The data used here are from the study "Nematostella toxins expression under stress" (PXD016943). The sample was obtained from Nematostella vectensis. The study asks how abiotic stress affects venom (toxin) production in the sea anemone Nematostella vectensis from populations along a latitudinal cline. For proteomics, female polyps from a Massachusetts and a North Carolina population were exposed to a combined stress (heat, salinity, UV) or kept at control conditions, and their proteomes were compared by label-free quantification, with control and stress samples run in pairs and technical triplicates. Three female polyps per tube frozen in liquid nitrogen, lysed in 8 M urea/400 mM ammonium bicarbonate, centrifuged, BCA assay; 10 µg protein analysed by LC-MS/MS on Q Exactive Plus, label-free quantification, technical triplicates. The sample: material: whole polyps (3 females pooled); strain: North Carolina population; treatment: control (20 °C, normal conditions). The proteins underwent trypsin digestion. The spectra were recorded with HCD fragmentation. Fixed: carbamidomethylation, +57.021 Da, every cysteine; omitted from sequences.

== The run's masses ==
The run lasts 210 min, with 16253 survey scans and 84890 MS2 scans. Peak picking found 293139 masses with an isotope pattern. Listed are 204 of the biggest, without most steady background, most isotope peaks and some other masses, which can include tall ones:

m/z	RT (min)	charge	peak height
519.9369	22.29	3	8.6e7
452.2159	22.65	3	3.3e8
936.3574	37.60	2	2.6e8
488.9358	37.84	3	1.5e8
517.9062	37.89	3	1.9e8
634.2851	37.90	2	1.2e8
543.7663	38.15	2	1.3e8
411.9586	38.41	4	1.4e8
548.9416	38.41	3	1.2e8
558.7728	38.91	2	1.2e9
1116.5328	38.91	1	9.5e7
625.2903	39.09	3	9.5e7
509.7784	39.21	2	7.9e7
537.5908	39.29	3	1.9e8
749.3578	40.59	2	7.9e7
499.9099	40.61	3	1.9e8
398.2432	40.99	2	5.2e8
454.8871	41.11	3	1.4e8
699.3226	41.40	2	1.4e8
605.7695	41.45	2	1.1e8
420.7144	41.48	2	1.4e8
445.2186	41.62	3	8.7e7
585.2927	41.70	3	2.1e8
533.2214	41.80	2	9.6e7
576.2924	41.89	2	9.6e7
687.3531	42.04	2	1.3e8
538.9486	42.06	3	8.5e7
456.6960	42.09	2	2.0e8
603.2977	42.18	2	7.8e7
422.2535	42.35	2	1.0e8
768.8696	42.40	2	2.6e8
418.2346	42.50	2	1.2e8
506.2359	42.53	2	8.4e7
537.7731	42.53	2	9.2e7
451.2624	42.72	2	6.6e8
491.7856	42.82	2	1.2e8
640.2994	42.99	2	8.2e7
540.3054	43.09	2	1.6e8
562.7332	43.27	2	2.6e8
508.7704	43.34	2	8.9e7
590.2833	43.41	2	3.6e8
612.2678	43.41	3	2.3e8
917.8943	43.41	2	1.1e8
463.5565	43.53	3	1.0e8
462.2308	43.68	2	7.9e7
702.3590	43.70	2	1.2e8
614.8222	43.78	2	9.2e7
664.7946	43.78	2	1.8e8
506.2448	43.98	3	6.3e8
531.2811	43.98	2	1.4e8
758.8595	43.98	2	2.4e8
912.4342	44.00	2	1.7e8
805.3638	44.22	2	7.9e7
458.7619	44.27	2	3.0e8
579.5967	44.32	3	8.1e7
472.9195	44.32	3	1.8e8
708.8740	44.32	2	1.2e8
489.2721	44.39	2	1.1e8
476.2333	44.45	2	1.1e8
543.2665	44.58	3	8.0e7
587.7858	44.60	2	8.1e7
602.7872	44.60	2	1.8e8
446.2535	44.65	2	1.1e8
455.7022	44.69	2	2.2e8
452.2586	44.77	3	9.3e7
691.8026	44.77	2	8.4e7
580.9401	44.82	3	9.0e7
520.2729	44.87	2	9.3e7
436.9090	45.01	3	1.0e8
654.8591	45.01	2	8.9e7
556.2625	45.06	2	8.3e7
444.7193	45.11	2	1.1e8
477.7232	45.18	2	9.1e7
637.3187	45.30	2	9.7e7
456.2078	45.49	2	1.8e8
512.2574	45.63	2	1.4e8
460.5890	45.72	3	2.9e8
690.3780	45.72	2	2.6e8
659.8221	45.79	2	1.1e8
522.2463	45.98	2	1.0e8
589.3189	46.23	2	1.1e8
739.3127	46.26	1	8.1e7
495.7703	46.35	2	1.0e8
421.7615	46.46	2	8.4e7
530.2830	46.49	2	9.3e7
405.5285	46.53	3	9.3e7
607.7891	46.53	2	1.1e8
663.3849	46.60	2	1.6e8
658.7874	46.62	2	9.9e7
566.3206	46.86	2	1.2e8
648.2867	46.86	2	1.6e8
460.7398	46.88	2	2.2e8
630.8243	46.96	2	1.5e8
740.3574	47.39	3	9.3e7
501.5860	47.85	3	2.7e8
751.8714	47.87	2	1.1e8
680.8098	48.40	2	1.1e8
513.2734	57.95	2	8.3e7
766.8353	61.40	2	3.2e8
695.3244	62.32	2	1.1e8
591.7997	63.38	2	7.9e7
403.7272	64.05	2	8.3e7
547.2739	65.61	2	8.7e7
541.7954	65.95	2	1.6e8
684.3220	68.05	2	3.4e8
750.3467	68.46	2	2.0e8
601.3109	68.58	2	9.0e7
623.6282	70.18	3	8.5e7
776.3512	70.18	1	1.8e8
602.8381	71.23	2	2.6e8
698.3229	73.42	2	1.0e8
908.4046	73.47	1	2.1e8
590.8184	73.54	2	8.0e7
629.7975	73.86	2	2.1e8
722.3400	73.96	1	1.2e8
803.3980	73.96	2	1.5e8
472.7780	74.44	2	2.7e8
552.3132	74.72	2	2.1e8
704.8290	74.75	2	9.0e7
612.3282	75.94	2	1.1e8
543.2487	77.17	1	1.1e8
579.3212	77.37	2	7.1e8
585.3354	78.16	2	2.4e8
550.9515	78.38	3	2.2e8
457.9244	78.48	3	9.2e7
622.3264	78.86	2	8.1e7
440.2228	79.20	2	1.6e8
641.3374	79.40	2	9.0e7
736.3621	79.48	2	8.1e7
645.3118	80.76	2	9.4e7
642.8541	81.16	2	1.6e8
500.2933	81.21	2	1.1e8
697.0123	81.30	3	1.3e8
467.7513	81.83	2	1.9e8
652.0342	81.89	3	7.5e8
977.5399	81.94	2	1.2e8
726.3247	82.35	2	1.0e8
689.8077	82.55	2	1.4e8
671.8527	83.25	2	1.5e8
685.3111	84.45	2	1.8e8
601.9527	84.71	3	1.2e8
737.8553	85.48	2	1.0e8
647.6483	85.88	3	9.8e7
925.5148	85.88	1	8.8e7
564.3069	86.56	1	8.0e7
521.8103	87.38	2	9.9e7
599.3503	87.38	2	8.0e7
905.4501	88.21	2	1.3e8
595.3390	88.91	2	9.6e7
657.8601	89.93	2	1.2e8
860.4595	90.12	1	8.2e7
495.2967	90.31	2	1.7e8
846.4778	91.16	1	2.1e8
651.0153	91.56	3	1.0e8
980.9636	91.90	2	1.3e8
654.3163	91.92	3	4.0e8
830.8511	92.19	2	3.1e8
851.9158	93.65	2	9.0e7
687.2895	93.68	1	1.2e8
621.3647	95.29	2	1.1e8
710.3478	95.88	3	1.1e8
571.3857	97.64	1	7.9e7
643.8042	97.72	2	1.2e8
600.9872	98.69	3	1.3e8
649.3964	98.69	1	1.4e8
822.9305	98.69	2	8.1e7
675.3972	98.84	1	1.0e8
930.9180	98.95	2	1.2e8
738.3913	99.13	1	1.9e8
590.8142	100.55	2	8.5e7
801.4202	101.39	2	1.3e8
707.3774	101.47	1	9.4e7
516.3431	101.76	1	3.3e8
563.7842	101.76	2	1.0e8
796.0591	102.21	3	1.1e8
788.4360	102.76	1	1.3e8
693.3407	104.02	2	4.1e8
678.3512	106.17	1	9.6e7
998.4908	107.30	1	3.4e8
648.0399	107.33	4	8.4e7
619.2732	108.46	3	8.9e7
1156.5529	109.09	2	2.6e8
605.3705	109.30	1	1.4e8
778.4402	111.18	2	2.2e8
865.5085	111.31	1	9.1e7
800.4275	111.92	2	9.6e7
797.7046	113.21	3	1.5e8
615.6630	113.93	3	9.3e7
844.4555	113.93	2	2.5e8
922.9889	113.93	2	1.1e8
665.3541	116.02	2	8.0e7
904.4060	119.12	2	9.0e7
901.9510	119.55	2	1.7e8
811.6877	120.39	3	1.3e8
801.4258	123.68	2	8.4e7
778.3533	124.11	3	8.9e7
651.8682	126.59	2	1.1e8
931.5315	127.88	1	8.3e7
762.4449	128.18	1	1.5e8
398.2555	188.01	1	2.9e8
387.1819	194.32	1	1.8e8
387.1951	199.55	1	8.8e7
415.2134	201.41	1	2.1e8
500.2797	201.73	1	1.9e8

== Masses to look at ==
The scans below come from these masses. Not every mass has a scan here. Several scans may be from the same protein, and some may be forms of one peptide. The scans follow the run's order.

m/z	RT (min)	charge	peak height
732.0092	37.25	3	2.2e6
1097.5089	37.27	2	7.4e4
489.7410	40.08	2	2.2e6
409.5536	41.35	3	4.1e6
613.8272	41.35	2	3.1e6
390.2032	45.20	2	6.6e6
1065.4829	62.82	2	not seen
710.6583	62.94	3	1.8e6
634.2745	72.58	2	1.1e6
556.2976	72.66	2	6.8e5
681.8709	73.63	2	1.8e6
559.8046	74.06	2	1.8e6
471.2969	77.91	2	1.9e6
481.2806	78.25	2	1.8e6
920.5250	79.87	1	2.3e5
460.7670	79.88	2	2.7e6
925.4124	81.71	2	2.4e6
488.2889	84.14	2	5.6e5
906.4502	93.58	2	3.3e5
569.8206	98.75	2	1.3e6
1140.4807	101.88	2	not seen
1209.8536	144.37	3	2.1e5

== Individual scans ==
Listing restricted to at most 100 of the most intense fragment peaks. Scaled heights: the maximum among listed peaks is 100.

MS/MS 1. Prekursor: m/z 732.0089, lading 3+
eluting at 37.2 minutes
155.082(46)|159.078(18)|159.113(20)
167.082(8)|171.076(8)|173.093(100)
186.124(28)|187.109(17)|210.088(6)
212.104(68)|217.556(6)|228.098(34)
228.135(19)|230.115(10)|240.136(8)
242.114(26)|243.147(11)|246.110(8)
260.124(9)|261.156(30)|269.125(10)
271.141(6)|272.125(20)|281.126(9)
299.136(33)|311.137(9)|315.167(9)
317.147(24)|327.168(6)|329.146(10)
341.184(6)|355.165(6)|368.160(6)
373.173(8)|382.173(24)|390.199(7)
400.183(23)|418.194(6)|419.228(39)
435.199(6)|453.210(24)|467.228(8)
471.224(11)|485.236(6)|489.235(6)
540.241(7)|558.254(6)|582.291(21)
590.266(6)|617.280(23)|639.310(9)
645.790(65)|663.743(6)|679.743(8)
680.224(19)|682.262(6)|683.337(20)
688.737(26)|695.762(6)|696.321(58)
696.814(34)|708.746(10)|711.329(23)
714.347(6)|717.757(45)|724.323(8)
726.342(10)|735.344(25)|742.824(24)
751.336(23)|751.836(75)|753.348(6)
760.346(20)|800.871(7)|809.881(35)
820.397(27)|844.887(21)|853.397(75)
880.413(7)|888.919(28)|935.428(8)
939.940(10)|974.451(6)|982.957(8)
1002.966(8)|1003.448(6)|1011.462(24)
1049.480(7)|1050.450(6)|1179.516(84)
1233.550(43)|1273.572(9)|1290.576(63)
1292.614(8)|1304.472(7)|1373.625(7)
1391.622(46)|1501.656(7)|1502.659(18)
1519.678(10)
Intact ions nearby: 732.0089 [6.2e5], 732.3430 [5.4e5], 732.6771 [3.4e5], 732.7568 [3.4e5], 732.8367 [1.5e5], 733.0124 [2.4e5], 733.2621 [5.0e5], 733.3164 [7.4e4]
Annotated peaks:
261.16,y2
419.23,y4
582.29,y5
683.34,y6
820.40,y7
935.43,y8
1049.48,y9
1233.55,y11
617.28,y11^2
1290.58,y12
645.79,y12^2
1391.62,y13
696.32,y13^2
1519.68,y14
760.35,y14^2
809.88,y15^2
853.40,y16^2
888.92,y17^2
982.96,y19^2
1011.46,y20^2
173.09,b2
230.12,b3
317.15,b4
418.19,b5
489.24,b6
243.15,y2-H2O
1373.63,y13-H2O
1501.66,y14-H2O
1502.66,y14-NH3
751.34,y14-H2O^2
751.84,y14-NH3^2
800.87,y15-H2O^2
844.89,y16-NH3^2
880.41,y17-NH3^2
974.45,y19-NH3^2
1002.97,y20-NH3^2
155.08,b2-H2O
212.10,b3-H2O
299.14,b4-H2O
400.18,b5-H2O
471.22,b6-H2O
558.25,b7-H2O
390.20,a5
726.34,prec-NH3^3
159.08,int. TG
159.11,int. SV-CO
187.11,int. SV
228.10,int. TGS-H2O
228.14,int. VQ
242.11,int. GPS
246.11,int. TGS
260.12,int. STA
315.17,int. SVQ
Interpretation: ATGSTASVQTGPSNDHTYGTNK (confidence 99%)
Source protein: Uncharacterized protein (NEMVEDRAFT_v1g198667, A7RL30)

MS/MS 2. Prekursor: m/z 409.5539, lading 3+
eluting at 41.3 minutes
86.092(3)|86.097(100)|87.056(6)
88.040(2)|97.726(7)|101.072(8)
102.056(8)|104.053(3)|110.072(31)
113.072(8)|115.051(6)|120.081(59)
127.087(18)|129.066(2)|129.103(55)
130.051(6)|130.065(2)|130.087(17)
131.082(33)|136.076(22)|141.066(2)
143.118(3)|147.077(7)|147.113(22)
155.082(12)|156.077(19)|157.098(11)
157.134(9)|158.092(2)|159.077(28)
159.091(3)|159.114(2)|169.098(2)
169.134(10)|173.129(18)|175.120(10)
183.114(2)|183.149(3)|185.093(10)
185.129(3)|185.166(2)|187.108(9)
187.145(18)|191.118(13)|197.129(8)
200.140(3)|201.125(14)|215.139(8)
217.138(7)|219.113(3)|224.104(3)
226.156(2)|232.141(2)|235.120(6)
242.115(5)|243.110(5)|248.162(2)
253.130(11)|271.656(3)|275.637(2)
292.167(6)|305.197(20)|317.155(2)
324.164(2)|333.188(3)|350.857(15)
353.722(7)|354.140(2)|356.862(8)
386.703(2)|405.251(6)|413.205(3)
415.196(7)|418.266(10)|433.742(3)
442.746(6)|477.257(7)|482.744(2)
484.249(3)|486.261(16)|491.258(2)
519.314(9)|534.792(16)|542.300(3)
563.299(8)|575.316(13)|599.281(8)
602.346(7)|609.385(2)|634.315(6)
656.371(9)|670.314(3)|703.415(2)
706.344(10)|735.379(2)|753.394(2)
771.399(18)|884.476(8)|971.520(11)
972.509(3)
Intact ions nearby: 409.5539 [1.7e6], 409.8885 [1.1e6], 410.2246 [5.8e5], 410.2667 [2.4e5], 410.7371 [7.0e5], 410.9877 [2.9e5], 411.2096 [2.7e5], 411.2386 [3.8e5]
Annotated peaks:
147.11,y1
248.16,y2
418.27,y4
519.31,y5
656.37,y6
771.40,y7
884.48,y8
442.75,y8^2
971.52,y9
486.26,y9^2
534.79,y10^2
356.86,y10^3
563.30,y11^2
159.08,b2
129.10,y1-H2O
130.09,y1-NH3
201.13,y4-NH3^2
753.39,y7-H2O
433.74,y8-H2O^2
477.26,y9-H2O^2
141.07,b2-H2O
131.08,a2
224.10,int. GPS-H2O
242.12,int. GPS
354.14,int. DHT
413.21,int. PSID
86.10,imm. L/I
88.04,imm. D
110.07,imm. H
Interpretation: TGPSIDHTLGTK (confidence 99%)
Source protein: Uncharacterized protein (NEMVEDRAFT_v1g198667, A7RL30)

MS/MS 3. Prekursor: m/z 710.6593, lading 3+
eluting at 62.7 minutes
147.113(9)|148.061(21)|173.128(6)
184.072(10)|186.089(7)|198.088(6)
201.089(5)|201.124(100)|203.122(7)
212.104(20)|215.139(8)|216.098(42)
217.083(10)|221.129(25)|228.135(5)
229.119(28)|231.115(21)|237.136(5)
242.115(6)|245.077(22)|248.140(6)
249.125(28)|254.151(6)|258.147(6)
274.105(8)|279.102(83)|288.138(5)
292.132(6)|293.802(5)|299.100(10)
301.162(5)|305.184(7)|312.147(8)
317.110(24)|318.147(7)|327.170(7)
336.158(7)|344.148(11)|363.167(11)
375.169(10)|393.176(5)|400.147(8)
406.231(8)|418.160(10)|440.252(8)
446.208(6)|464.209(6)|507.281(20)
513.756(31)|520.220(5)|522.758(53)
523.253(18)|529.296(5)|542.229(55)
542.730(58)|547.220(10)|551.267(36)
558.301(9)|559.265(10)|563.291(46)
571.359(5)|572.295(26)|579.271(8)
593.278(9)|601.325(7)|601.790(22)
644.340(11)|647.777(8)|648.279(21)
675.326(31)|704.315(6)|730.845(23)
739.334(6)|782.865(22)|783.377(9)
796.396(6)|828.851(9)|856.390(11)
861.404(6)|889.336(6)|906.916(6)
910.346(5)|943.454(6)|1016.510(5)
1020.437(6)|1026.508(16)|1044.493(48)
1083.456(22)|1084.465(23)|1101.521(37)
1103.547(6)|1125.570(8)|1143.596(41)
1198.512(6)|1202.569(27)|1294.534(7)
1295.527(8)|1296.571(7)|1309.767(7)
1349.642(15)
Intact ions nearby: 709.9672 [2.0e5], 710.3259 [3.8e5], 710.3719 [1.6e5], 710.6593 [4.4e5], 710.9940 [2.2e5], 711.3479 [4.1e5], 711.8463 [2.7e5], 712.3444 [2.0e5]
Annotated peaks:
147.11,y1
305.18,y3
406.23,y4
507.28,y5
644.34,y6
1044.49,y10
522.76,y10^2
1101.52,y11
551.27,y11^2
1202.57,y12
601.79,y12^2
1349.64,y13
675.33,y13^2
782.87,y15^2
856.39,y16^2
906.92,y17^2
317.11,b4
418.16,b5
513.76,y10-H2O^2
593.28,y12-NH3^2
730.85,y14-NH3^2
184.07,b3-H2O
299.10,b4-H2O
400.15,b5-H2O
547.22,b6-H2O
910.35,b9-NH3
704.32,prec-H2O^3
242.12,int. GPS
274.11,int. GDT
318.15,int. TFS-H2O
336.16,int. TFS
363.17,int. FSQ
Interpretation: GSGDTFSQFTGPSTDHTTGTK with an M+1 precursor (confidence 99%)
Source protein: Uncharacterized protein (NEMVEDRAFT_v1g198667, A7RL30)

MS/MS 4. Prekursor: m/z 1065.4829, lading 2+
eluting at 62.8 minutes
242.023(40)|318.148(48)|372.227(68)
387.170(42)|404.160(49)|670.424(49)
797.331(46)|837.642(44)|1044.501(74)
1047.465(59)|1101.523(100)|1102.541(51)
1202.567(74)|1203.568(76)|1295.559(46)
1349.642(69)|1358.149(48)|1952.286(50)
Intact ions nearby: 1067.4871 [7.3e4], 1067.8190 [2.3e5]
Annotated peaks:
1044.50,y10
1101.52,y11
1202.57,y12
1349.64,y13
1203.57,y12 M+1
Interpretation: GSGDTFSQFTGPSTDHTTGTK with an M+1 precursor (confidence 60%) / something else (confidence 40%)
Source protein: Uncharacterized protein (NEMVEDRAFT_v1g198667, A7RL30), if the peptide is right

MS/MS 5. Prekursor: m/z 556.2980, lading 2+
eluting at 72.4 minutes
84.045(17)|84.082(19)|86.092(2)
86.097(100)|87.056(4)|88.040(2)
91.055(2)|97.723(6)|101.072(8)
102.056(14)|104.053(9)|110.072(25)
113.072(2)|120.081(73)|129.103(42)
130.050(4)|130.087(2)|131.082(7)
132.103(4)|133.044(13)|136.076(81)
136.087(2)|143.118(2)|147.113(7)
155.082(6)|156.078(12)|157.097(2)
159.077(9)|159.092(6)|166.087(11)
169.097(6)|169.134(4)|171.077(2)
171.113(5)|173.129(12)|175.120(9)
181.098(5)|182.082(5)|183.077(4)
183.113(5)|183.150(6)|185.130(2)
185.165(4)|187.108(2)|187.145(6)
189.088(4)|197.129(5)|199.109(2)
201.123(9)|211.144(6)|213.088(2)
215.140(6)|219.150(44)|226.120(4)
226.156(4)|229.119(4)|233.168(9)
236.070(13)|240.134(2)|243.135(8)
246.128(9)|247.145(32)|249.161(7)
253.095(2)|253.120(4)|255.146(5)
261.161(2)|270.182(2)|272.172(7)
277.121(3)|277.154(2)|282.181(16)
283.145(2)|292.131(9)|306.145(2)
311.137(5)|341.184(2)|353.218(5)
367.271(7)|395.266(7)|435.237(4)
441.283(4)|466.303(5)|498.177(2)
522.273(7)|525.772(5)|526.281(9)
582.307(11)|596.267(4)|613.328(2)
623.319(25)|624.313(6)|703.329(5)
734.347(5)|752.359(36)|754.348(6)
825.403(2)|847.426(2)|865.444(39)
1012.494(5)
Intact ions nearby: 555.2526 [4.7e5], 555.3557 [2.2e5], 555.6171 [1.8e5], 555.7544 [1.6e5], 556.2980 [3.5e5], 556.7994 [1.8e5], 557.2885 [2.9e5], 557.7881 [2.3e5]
Annotated peaks:
175.12,y1
272.17,y2
435.24,y3
522.27,y4
623.32,y5
752.36,y6
865.44,y7
247.15,b2
255.15,y2-NH3
734.35,y6-H2O
847.43,y7-H2O
219.15,a2
171.08,int. TS-H2O
189.09,int. TS
215.14,int. IE-CO
233.17,int. FI-CO
243.14,int. IE
261.16,int. FI
84.05,imm. E-H2O
86.10,imm. L/I
102.06,imm. E
120.08,imm. F
136.08,imm. Y
Interpretation: VFIETSYPR (confidence 99%)
Source protein: Uncharacterized protein (NEMVEDRAFT_v1g198667, A7RL30)

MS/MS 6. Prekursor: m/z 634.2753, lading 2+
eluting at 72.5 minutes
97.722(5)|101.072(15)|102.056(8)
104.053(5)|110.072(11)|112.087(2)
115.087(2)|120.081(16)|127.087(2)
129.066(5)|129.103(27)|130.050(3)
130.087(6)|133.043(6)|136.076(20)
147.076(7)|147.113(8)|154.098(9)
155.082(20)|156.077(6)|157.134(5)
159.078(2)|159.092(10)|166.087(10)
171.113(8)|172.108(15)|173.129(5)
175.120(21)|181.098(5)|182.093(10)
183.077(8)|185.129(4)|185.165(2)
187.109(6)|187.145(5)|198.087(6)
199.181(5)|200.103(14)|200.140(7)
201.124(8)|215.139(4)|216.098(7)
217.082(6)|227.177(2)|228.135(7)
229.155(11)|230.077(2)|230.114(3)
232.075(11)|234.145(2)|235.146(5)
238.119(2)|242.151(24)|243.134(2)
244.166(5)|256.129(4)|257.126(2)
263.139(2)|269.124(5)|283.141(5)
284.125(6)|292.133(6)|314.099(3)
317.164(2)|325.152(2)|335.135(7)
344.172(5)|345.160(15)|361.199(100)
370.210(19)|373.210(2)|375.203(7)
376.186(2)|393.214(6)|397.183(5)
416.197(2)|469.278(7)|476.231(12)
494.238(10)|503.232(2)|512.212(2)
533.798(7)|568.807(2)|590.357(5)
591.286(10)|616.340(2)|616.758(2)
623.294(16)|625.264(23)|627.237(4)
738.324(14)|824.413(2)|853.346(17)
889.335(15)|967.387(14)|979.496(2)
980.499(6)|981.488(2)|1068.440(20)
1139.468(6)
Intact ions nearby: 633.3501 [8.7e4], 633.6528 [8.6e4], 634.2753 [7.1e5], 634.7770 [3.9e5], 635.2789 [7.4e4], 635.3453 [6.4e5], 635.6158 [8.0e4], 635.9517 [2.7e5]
Annotated peaks:
175.12,y1
361.20,y2
476.23,y3
623.29,y4
738.32,y5
853.35,y6
967.39,y7
1068.44,y8
1139.47,y9
200.10,b2
344.17,y2-NH3
182.09,b2-H2O
183.08,b2-NH3
283.14,b3-H2O
284.13,b3-NH3
397.18,b4-H2O
512.21,b5-H2O
627.24,b6-H2O
889.34,b8-H2O
101.07,a1
172.11,a2
625.26,prec-H2O^2
198.09,int. TN-H2O
216.10,int. TN
230.08,int. ND
112.09,imm. R-NH3
120.08,imm. F
159.09,imm. W
Interpretation: QATNDDFDWR (confidence 99%)
Source protein: Uncharacterized protein (NEMVEDRAFT_v1g198667, A7RL30)

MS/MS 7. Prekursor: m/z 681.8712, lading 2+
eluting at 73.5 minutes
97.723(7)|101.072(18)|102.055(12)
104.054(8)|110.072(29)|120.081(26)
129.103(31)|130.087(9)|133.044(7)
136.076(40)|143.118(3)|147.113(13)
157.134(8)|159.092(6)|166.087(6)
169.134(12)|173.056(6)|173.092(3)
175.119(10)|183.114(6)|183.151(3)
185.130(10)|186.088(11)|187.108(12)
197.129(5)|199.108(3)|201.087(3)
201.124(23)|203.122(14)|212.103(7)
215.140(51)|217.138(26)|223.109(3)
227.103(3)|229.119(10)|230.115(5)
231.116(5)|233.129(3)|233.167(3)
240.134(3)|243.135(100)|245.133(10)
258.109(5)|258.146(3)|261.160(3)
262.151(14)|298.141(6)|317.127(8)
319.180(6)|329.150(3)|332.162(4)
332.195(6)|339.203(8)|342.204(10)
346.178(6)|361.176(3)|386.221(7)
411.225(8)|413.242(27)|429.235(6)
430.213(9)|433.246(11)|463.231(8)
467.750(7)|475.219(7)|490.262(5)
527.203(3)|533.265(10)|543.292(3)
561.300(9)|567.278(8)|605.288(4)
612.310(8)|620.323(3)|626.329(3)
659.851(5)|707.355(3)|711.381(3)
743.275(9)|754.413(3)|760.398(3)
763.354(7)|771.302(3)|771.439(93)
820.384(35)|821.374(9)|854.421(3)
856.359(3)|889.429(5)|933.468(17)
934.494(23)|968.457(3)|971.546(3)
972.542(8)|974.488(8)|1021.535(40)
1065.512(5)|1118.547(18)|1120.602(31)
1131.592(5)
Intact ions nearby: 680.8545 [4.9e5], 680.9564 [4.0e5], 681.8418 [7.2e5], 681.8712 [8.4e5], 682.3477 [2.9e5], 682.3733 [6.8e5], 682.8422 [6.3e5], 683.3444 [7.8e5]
Annotated peaks:
147.11,y1
332.20,y3
433.25,y4
561.30,y5
771.44,y7
386.22,y7^2
934.49,y8
467.75,y8^2
1021.54,y9
1120.60,y10
243.14,b2
342.20,b3
429.24,b4
129.10,y1-H2O
130.09,y1-NH3
258.15,y2-NH3
543.29,y5-H2O
754.41,y7-NH3
411.23,b4-H2O
215.14,a2
186.09,int. GQ
187.11,int. VS
201.12,int. EV-CO
212.10,int. QT-H2O
229.12,int. EV
230.12,int. QT
339.20,int. PIQ
101.07,imm. Q
102.06,imm. E
136.08,imm. Y
Interpretation: IEVSYPIQTGQK (confidence 99%)
Source protein: Uncharacterized protein (NEMVEDRAFT_v1g198667, A7RL30)

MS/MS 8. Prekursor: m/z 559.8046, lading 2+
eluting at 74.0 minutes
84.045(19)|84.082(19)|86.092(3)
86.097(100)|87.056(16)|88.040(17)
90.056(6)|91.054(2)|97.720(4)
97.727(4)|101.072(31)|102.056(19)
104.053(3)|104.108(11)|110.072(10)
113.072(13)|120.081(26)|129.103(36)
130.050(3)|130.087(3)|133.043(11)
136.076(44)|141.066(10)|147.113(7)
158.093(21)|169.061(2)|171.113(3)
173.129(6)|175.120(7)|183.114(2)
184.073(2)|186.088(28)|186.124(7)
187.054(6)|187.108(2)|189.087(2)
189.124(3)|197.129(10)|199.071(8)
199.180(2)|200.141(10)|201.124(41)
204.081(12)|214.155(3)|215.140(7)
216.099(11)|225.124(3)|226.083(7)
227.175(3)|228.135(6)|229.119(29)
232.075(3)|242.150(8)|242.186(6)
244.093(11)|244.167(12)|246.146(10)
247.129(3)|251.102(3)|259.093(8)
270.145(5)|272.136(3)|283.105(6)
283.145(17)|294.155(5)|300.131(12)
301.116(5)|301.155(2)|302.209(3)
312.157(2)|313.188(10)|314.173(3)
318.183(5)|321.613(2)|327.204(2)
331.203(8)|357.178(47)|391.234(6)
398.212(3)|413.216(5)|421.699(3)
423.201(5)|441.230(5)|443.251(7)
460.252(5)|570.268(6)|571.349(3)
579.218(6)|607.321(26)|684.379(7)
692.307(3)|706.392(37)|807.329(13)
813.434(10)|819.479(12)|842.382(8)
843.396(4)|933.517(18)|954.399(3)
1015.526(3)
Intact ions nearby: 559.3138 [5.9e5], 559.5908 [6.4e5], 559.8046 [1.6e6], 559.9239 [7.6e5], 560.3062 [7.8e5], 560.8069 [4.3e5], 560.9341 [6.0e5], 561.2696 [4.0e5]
Annotated peaks:
175.12,y1
460.25,y4
607.32,y5
706.39,y6
819.48,y7
933.52,y8
186.09,b2
300.13,b3
413.22,b4
169.06,b2-NH3
283.11,b3-NH3
87.06,a1
158.09,a2
272.14,a3
327.20,int. NIV
84.05,imm. E-H2O
86.10,imm. L/I
102.06,imm. E
120.08,imm. F
Interpretation: NANIVFEGVR (confidence 99%)
Source protein: Uncharacterized protein (NEMVEDRAFT_v1g198667, A7RL30)

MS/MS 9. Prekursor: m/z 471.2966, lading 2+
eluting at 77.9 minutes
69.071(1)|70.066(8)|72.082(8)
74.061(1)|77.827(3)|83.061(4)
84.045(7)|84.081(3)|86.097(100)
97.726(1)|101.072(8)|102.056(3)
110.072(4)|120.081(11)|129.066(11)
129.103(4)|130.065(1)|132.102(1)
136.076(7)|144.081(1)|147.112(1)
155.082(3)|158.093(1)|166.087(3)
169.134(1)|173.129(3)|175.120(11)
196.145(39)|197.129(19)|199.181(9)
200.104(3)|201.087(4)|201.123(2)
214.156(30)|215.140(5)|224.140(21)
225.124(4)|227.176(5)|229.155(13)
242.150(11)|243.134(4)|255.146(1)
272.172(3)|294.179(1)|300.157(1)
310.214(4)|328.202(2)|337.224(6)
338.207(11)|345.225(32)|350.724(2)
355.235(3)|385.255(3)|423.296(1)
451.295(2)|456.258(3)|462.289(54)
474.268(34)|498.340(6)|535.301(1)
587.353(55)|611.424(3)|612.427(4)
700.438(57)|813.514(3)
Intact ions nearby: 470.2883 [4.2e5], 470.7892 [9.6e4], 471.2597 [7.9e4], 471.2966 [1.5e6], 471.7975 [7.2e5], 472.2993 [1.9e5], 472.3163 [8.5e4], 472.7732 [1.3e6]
Annotated peaks:
175.12,y1
345.23,y3
474.27,y4
587.35,y5
294.18,y5^2
700.44,y6
350.72,y6^2
813.51,y7
242.15,b2
355.24,b3
158.09,y1-NH3
328.20,y3-NH3
456.26,y4-H2O
224.14,b2-H2O
225.12,b2-NH3
337.22,b3-H2O
338.21,b3-NH3
451.30,b4-NH3
101.07,a1
214.16,a2
462.29,prec-H2O^2
199.18,int. II-CO
215.14,int. LE-CO
227.18,int. II
243.13,int. LE
300.16,int. LEG
84.05,imm. E-H2O
86.10,imm. L/I
102.06,imm. E
Interpretation: QIILEGIR (confidence 99%)
Source protein: Uncharacterized protein (NEMVEDRAFT_v1g198667, A7RL30)

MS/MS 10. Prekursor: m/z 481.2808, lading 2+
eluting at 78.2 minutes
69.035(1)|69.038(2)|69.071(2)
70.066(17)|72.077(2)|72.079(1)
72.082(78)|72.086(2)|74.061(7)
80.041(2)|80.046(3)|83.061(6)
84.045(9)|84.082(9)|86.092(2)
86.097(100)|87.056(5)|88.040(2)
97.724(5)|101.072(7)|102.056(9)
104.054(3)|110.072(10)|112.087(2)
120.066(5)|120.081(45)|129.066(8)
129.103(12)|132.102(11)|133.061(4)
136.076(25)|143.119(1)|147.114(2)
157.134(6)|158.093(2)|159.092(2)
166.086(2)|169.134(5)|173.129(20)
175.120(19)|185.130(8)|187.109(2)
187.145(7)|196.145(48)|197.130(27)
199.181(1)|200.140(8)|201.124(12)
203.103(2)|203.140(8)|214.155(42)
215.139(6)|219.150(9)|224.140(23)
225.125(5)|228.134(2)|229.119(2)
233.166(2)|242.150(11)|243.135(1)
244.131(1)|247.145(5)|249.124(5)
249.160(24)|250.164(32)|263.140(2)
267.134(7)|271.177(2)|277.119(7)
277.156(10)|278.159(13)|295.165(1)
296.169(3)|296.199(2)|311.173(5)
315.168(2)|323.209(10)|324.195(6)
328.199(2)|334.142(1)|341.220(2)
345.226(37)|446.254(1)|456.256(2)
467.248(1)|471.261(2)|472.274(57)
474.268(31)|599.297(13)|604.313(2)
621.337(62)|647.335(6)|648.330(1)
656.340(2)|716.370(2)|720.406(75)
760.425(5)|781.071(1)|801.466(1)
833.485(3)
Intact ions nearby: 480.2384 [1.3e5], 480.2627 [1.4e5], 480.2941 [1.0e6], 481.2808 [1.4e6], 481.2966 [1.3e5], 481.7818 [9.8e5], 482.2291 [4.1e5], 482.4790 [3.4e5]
Annotated peaks:
175.12,y1
345.23,y3
474.27,y4
621.34,y5
311.17,y5^2
720.41,y6
833.49,y7
242.15,b2
341.22,b3
158.09,y1-NH3
271.18,y2-NH3
328.20,y3-NH3
456.26,y4-H2O
604.31,y5-NH3
224.14,b2-H2O
225.13,b2-NH3
323.21,b3-H2O
324.20,b3-NH3
471.26,b4-NH3
656.34,b6-H2O
101.07,a1
214.16,a2
472.27,prec-H2O^2
219.15,int. VF-CO
247.15,int. VF
249.12,int. FE-CO
277.12,int. FE
334.14,int. FEG
72.08,imm. V
84.05,imm. E-H2O
86.10,imm. L/I
102.06,imm. E
112.09,imm. R-NH3
120.08,imm. F
Interpretation: QIVFEGIR (confidence 99%)
Source protein: Uncharacterized protein (NEMVEDRAFT_v1g198667, A7RL30)

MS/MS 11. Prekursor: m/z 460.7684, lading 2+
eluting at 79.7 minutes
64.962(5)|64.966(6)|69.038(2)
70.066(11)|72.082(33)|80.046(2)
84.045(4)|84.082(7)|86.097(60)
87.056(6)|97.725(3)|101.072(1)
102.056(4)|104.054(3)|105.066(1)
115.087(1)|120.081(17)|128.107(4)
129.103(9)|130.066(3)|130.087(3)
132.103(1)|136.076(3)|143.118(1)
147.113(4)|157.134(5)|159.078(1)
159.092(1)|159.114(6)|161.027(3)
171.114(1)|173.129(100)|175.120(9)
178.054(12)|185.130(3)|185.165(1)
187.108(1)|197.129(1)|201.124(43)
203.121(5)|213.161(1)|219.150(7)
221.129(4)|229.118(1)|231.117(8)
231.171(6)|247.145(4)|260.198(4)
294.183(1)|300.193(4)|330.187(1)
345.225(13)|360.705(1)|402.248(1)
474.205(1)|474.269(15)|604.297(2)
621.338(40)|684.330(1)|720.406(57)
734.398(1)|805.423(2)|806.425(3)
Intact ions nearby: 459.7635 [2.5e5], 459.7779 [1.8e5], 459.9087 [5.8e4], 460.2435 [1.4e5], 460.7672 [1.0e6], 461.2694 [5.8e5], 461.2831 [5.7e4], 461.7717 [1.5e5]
Annotated peaks:
175.12,y1
345.23,y3
474.27,y4
621.34,y5
720.41,y6
360.71,y6^2
201.12,b2
300.19,b3
173.13,a2
143.12,int. GI-CO
171.11,int. GI
185.17,int. IV-CO
213.16,int. IV
219.15,int. VF-CO
247.15,int. VF
72.08,imm. V
84.05,imm. E-H2O
86.10,imm. L/I
102.06,imm. E
120.08,imm. F
Interpretation: SIVFEGIR (confidence 95%)
Source protein: Uncharacterized protein (NEMVEDRAFT_v1g198667, A7RL30)

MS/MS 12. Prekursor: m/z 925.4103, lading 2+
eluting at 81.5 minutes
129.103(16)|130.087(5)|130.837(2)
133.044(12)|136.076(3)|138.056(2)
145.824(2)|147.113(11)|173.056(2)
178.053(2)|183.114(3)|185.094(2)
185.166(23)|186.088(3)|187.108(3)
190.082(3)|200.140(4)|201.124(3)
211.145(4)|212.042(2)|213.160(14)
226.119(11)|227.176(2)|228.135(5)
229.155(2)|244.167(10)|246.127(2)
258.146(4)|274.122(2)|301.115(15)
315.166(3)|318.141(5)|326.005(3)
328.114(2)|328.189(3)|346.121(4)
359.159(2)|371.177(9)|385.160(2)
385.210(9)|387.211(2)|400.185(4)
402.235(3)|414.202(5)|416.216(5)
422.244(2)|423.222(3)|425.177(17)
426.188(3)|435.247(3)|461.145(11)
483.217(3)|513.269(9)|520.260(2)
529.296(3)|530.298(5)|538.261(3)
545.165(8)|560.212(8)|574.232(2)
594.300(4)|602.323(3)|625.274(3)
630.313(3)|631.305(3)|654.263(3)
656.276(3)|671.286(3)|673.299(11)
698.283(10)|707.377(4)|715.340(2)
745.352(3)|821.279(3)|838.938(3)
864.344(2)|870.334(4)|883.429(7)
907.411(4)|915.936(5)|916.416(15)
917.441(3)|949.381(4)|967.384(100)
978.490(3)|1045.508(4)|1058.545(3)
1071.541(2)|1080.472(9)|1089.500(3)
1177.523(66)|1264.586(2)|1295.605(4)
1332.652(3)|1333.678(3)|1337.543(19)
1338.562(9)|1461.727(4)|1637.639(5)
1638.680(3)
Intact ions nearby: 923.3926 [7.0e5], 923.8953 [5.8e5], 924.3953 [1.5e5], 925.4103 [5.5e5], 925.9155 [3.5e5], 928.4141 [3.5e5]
Annotated peaks:
147.11,y1
423.22,y3
698.28,y5
870.33,y7
967.38,y8
1080.47,y9
1177.52,y10
1337.54,y11
213.16,b2
328.19,b3
385.21,b4
513.27,b5
673.30,b6
883.43,b8
129.10,y1-H2O
130.09,y1-NH3
258.15,y2-H2O
949.38,y8-H2O
656.28,b6-NH3
185.17,a2
916.42,prec-H2O^2
173.06,int. DG
186.09,int. GQ
211.15,int. PL
301.12,int. DGQ
346.12,int. GQC
371.18,int. CPL
400.19,int. VDGQ
461.15,int. DGQC
545.17,int. PGDCD
133.04,imm. C(cam)
Interpretation: IVDGQCPLPGDCDFEK (confidence 90%)
Source protein: Uncharacterized protein (NEMVEDRAFT_v1g198667, A7RL30)

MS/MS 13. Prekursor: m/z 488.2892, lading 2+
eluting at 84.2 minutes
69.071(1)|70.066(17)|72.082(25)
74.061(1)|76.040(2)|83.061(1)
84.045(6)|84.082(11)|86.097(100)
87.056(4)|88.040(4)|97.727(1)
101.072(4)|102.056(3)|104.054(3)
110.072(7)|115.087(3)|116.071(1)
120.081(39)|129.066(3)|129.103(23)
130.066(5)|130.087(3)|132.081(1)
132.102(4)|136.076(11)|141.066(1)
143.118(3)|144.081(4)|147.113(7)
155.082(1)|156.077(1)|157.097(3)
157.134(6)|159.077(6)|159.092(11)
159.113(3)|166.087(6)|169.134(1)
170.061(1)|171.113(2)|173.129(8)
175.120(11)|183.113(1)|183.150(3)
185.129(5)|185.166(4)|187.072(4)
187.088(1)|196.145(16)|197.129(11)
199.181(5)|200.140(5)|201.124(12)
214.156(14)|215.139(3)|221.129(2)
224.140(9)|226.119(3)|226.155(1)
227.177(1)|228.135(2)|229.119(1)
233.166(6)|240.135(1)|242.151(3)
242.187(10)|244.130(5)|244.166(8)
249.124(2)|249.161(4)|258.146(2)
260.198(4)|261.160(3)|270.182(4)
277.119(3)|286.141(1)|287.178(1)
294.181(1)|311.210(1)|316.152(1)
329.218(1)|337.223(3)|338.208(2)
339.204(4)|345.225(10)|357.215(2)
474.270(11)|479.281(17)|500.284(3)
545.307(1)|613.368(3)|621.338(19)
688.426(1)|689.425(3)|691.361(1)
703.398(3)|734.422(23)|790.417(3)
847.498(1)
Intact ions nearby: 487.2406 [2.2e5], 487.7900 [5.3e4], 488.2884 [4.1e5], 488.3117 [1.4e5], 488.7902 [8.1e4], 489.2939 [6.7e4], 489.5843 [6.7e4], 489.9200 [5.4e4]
Annotated peaks:
175.12,y1
345.23,y3
474.27,y4
621.34,y5
734.42,y6
242.15,b2
224.14,b2-H2O
337.22,b3-H2O
338.21,b3-NH3
101.07,a1
214.16,a2
479.28,prec-H2O^2
143.12,int. GI-CO
159.08,int. EG-CO
171.11,int. GI
187.07,int. EG
199.18,int. II-CO
227.18,int. II
233.17,int. IF-CO
249.12,int. FE-CO
261.16,int. IF
277.12,int. FE
84.05,imm. E-H2O
86.10,imm. L/I
102.06,imm. E
120.08,imm. F
Interpretation: QIIFEGIR (confidence 99%)
Source protein: Uncharacterized protein (NEMVEDRAFT_v1g198667, A7RL30)

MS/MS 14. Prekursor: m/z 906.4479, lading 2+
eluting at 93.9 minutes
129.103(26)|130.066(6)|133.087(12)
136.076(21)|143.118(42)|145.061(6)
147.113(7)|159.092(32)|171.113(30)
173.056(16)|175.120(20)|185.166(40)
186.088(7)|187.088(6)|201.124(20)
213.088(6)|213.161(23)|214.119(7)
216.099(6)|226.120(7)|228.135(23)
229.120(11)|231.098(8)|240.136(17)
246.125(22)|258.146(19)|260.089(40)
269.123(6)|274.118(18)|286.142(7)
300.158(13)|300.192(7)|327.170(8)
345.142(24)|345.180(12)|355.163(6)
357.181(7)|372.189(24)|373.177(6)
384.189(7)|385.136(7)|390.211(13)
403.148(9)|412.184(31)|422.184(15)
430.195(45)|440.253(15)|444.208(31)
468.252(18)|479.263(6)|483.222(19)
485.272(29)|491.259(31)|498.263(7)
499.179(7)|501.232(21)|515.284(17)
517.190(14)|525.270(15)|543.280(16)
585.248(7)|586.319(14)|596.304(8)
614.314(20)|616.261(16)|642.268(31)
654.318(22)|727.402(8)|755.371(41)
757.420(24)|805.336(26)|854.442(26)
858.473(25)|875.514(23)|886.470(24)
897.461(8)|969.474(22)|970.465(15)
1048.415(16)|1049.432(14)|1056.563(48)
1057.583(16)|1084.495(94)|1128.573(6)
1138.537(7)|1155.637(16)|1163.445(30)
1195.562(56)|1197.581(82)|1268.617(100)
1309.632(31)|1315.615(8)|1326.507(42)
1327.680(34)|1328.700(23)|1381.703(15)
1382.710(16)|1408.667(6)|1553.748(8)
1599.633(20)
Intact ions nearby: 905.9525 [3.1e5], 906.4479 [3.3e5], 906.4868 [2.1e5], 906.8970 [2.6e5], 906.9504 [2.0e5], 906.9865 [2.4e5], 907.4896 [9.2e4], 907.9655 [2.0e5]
Annotated peaks:
175.12,y1
390.21,y3
491.26,y4
654.32,y5
755.37,y6
854.44,y7
969.47,y8
1084.50,y9
1197.58,y10
1268.62,y11
1381.70,y12
1553.75,y14
171.11,b2
258.15,b3
430.20,b5
543.28,b6
614.31,b7
727.40,b8
240.14,b3-H2O
412.18,b5-H2O
525.27,b6-H2O
596.30,b7-H2O
143.12,a2
515.28,a6
586.32,a7
260.09,int. SGD
286.14,int. GDI
300.16,int. DIA
357.18,int. GDIA
136.08,imm. Y
1382.71,y12 M+1
Interpretation: GISGDIAIDDVTYTNTR with an M+1 precursor (confidence 99%)
Source protein: Uncharacterized protein (NEMVEDRAFT_v1g198667, A7RL30)

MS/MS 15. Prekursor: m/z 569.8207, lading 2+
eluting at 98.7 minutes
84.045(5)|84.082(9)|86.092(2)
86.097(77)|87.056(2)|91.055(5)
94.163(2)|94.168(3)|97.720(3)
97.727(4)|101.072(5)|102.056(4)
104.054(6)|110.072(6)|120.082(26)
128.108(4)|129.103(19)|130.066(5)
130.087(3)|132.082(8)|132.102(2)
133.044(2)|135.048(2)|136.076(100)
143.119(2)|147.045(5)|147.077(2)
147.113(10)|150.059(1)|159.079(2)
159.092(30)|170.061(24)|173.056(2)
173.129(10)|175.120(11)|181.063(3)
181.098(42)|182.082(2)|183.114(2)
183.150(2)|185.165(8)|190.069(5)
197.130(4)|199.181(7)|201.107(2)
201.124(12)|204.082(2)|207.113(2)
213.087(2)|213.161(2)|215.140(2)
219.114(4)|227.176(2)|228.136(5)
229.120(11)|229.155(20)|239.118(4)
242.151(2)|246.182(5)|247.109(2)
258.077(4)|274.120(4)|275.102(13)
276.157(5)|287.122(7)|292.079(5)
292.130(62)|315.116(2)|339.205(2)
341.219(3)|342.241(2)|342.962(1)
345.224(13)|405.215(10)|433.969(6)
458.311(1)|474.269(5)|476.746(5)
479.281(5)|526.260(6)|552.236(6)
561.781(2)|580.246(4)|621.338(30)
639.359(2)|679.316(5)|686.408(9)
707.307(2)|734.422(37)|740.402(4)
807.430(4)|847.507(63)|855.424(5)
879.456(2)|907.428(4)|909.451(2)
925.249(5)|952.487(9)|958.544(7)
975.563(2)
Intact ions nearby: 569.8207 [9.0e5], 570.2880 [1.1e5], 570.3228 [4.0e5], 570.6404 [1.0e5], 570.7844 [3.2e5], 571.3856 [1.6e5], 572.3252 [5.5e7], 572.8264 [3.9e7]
Against scan 13, this peptide measures about 163.06 Da heavier. Shared peaks include that scan's y1, y3, y4, y5 and y6. Moved by the same mass: that scan's b2 to 405.22 (b3 here).
Annotated peaks:
175.12,y1
345.22,y3
474.27,y4
621.34,y5
734.42,y6
847.51,y7
975.56,y8
292.13,b2
405.22,b3
958.54,y8-NH3
479.28,y8-H2O^2
274.12,b2-H2O
275.10,b2-NH3
199.18,int. II-CO
227.18,int. II
242.15,int. QI
84.05,imm. E-H2O
86.10,imm. L/I
101.07,imm. Q
102.06,imm. E
120.08,imm. F
136.08,imm. Y
Interpretation: YQIIFEGIR (confidence 99%)
Source protein: Uncharacterized protein (NEMVEDRAFT_v1g198667, A7RL30)

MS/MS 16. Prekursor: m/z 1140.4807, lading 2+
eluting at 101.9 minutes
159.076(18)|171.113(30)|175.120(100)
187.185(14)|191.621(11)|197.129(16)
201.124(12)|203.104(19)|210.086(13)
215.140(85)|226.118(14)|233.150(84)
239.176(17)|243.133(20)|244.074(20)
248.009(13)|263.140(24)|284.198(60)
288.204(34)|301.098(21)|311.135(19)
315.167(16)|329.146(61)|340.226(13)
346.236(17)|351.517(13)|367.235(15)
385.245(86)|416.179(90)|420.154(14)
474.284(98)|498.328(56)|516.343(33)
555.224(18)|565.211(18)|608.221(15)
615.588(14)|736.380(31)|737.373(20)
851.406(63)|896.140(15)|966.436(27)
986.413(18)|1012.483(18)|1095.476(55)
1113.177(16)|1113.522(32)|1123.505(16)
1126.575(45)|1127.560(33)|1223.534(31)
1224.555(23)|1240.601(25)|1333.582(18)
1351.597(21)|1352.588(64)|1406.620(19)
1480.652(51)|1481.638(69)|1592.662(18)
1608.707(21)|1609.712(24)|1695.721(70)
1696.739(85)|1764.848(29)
Annotated peaks:
175.12,y1
288.20,y2
474.28,y3
736.38,y5
851.41,y6
966.44,y7
1095.48,y8
1223.53,y9
1351.60,y10
1480.65,y11
1608.71,y12
1695.72,y13
159.08,b2
420.15,b4
1333.58,y10-H2O
301.10,b3-H2O
565.21,b5-H2O
1609.71,y12 M+1
Interpretation: GTCTYSQEQQEDDFDWIR with an M+2 precursor (confidence 99%)
Source protein: Uncharacterized protein (NEMVEDRAFT_v1g198667, A7RL30)

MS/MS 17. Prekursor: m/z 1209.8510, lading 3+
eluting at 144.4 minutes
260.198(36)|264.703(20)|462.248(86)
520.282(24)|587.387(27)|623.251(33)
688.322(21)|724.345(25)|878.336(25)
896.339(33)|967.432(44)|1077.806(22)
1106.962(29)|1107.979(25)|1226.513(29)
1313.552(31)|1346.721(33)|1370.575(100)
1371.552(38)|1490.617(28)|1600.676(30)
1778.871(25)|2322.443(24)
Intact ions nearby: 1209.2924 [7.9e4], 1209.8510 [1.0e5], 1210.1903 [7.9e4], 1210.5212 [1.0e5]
Annotated peaks:
462.25,y3
724.35,y5
967.43,y7
1226.51,y10
1370.58,y12
1313.55,b11
Interpretation: ECSFENFLGQTTPLCGWTQGSGSDDQFDWTR with an M+1 precursor (confidence 30%) / ECSFENFLGQ(deam)TTPLCGWTQGSGSDDQFDWTR (confidence 10%) / ECSFEN(deam)FLGQTTPLCGWTQGSGSDDQFDWTR (confidence 10%) / ECSFENFLGQTTPLCGWTQ(deam)GSGSDDQFDWTR (confidence 5%) / something else (confidence 45%)
Either deamidation, or the instrument picked a heavier isotope.
Source protein: Uncharacterized protein (NEMVEDRAFT_v1g198667, A7RL30), if the peptide is right

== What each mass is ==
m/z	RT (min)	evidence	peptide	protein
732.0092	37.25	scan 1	ATGSTASVQTGPSNDHTYGTNK	Uncharacterized protein (A7RL30)
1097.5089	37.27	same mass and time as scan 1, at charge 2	ATGSTASVQTGPSNDHTYGTNK	Uncharacterized protein (A7RL30)
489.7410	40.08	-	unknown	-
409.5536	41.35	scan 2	TGPSIDHTLGTK	Uncharacterized protein (A7RL30)
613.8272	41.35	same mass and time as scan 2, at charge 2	TGPSIDHTLGTK	Uncharacterized protein (A7RL30)
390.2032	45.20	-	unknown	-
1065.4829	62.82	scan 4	GSGDTFSQFTGPSTDHTTGTK with an M+1 precursor (uncertain)	Uncharacterized protein (A7RL30), if the peptide is right
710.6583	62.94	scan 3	GSGDTFSQFTGPSTDHTTGTK with an M+1 precursor	Uncharacterized protein (A7RL30)
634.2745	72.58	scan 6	QATNDDFDWR	Uncharacterized protein (A7RL30)
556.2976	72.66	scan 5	VFIETSYPR	Uncharacterized protein (A7RL30)
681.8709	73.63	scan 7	IEVSYPIQTGQK	Uncharacterized protein (A7RL30)
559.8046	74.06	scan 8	NANIVFEGVR	Uncharacterized protein (A7RL30)
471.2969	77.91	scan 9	QIILEGIR	Uncharacterized protein (A7RL30)
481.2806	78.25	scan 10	QIVFEGIR	Uncharacterized protein (A7RL30)
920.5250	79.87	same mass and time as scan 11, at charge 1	SIVFEGIR	Uncharacterized protein (A7RL30)
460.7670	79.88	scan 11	SIVFEGIR	Uncharacterized protein (A7RL30)
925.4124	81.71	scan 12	IVDGQCPLPGDCDFEK	Uncharacterized protein (A7RL30)
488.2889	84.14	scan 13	QIIFEGIR	Uncharacterized protein (A7RL30)
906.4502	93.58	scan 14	GISGDIAIDDVTYTNTR with an M+1 precursor	Uncharacterized protein (A7RL30)
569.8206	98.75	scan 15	YQIIFEGIR	Uncharacterized protein (A7RL30)
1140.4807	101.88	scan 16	GTCTYSQEQQEDDFDWIR with an M+2 precursor	Uncharacterized protein (A7RL30)
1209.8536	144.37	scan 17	ECSFENFLGQTTPLCGWTQGSGSDDQFDWTR with an M+1 precursor (only a guess)	Uncharacterized protein (A7RL30), if the peptide is right

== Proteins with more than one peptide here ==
- Scans 1, 2, 3, 5, 6, 7, 8, 9, 10, 11, 12, 13, 14, 15 and 16: 15 peptides of Uncharacterized protein (NEMVEDRAFT_v1g198667, A7RL30). These scans cover residues 2835-2855, 2945-2952, 3001-3010, 3120-3129, 3448-3456, 3560-3568, 3643-3650, 3706-3727, 3834-3867, 3877-3888, 3895-3906, 3989-4005 and 4324-4331 of its 4465 residues. Scans 4 and 17 may belong here too.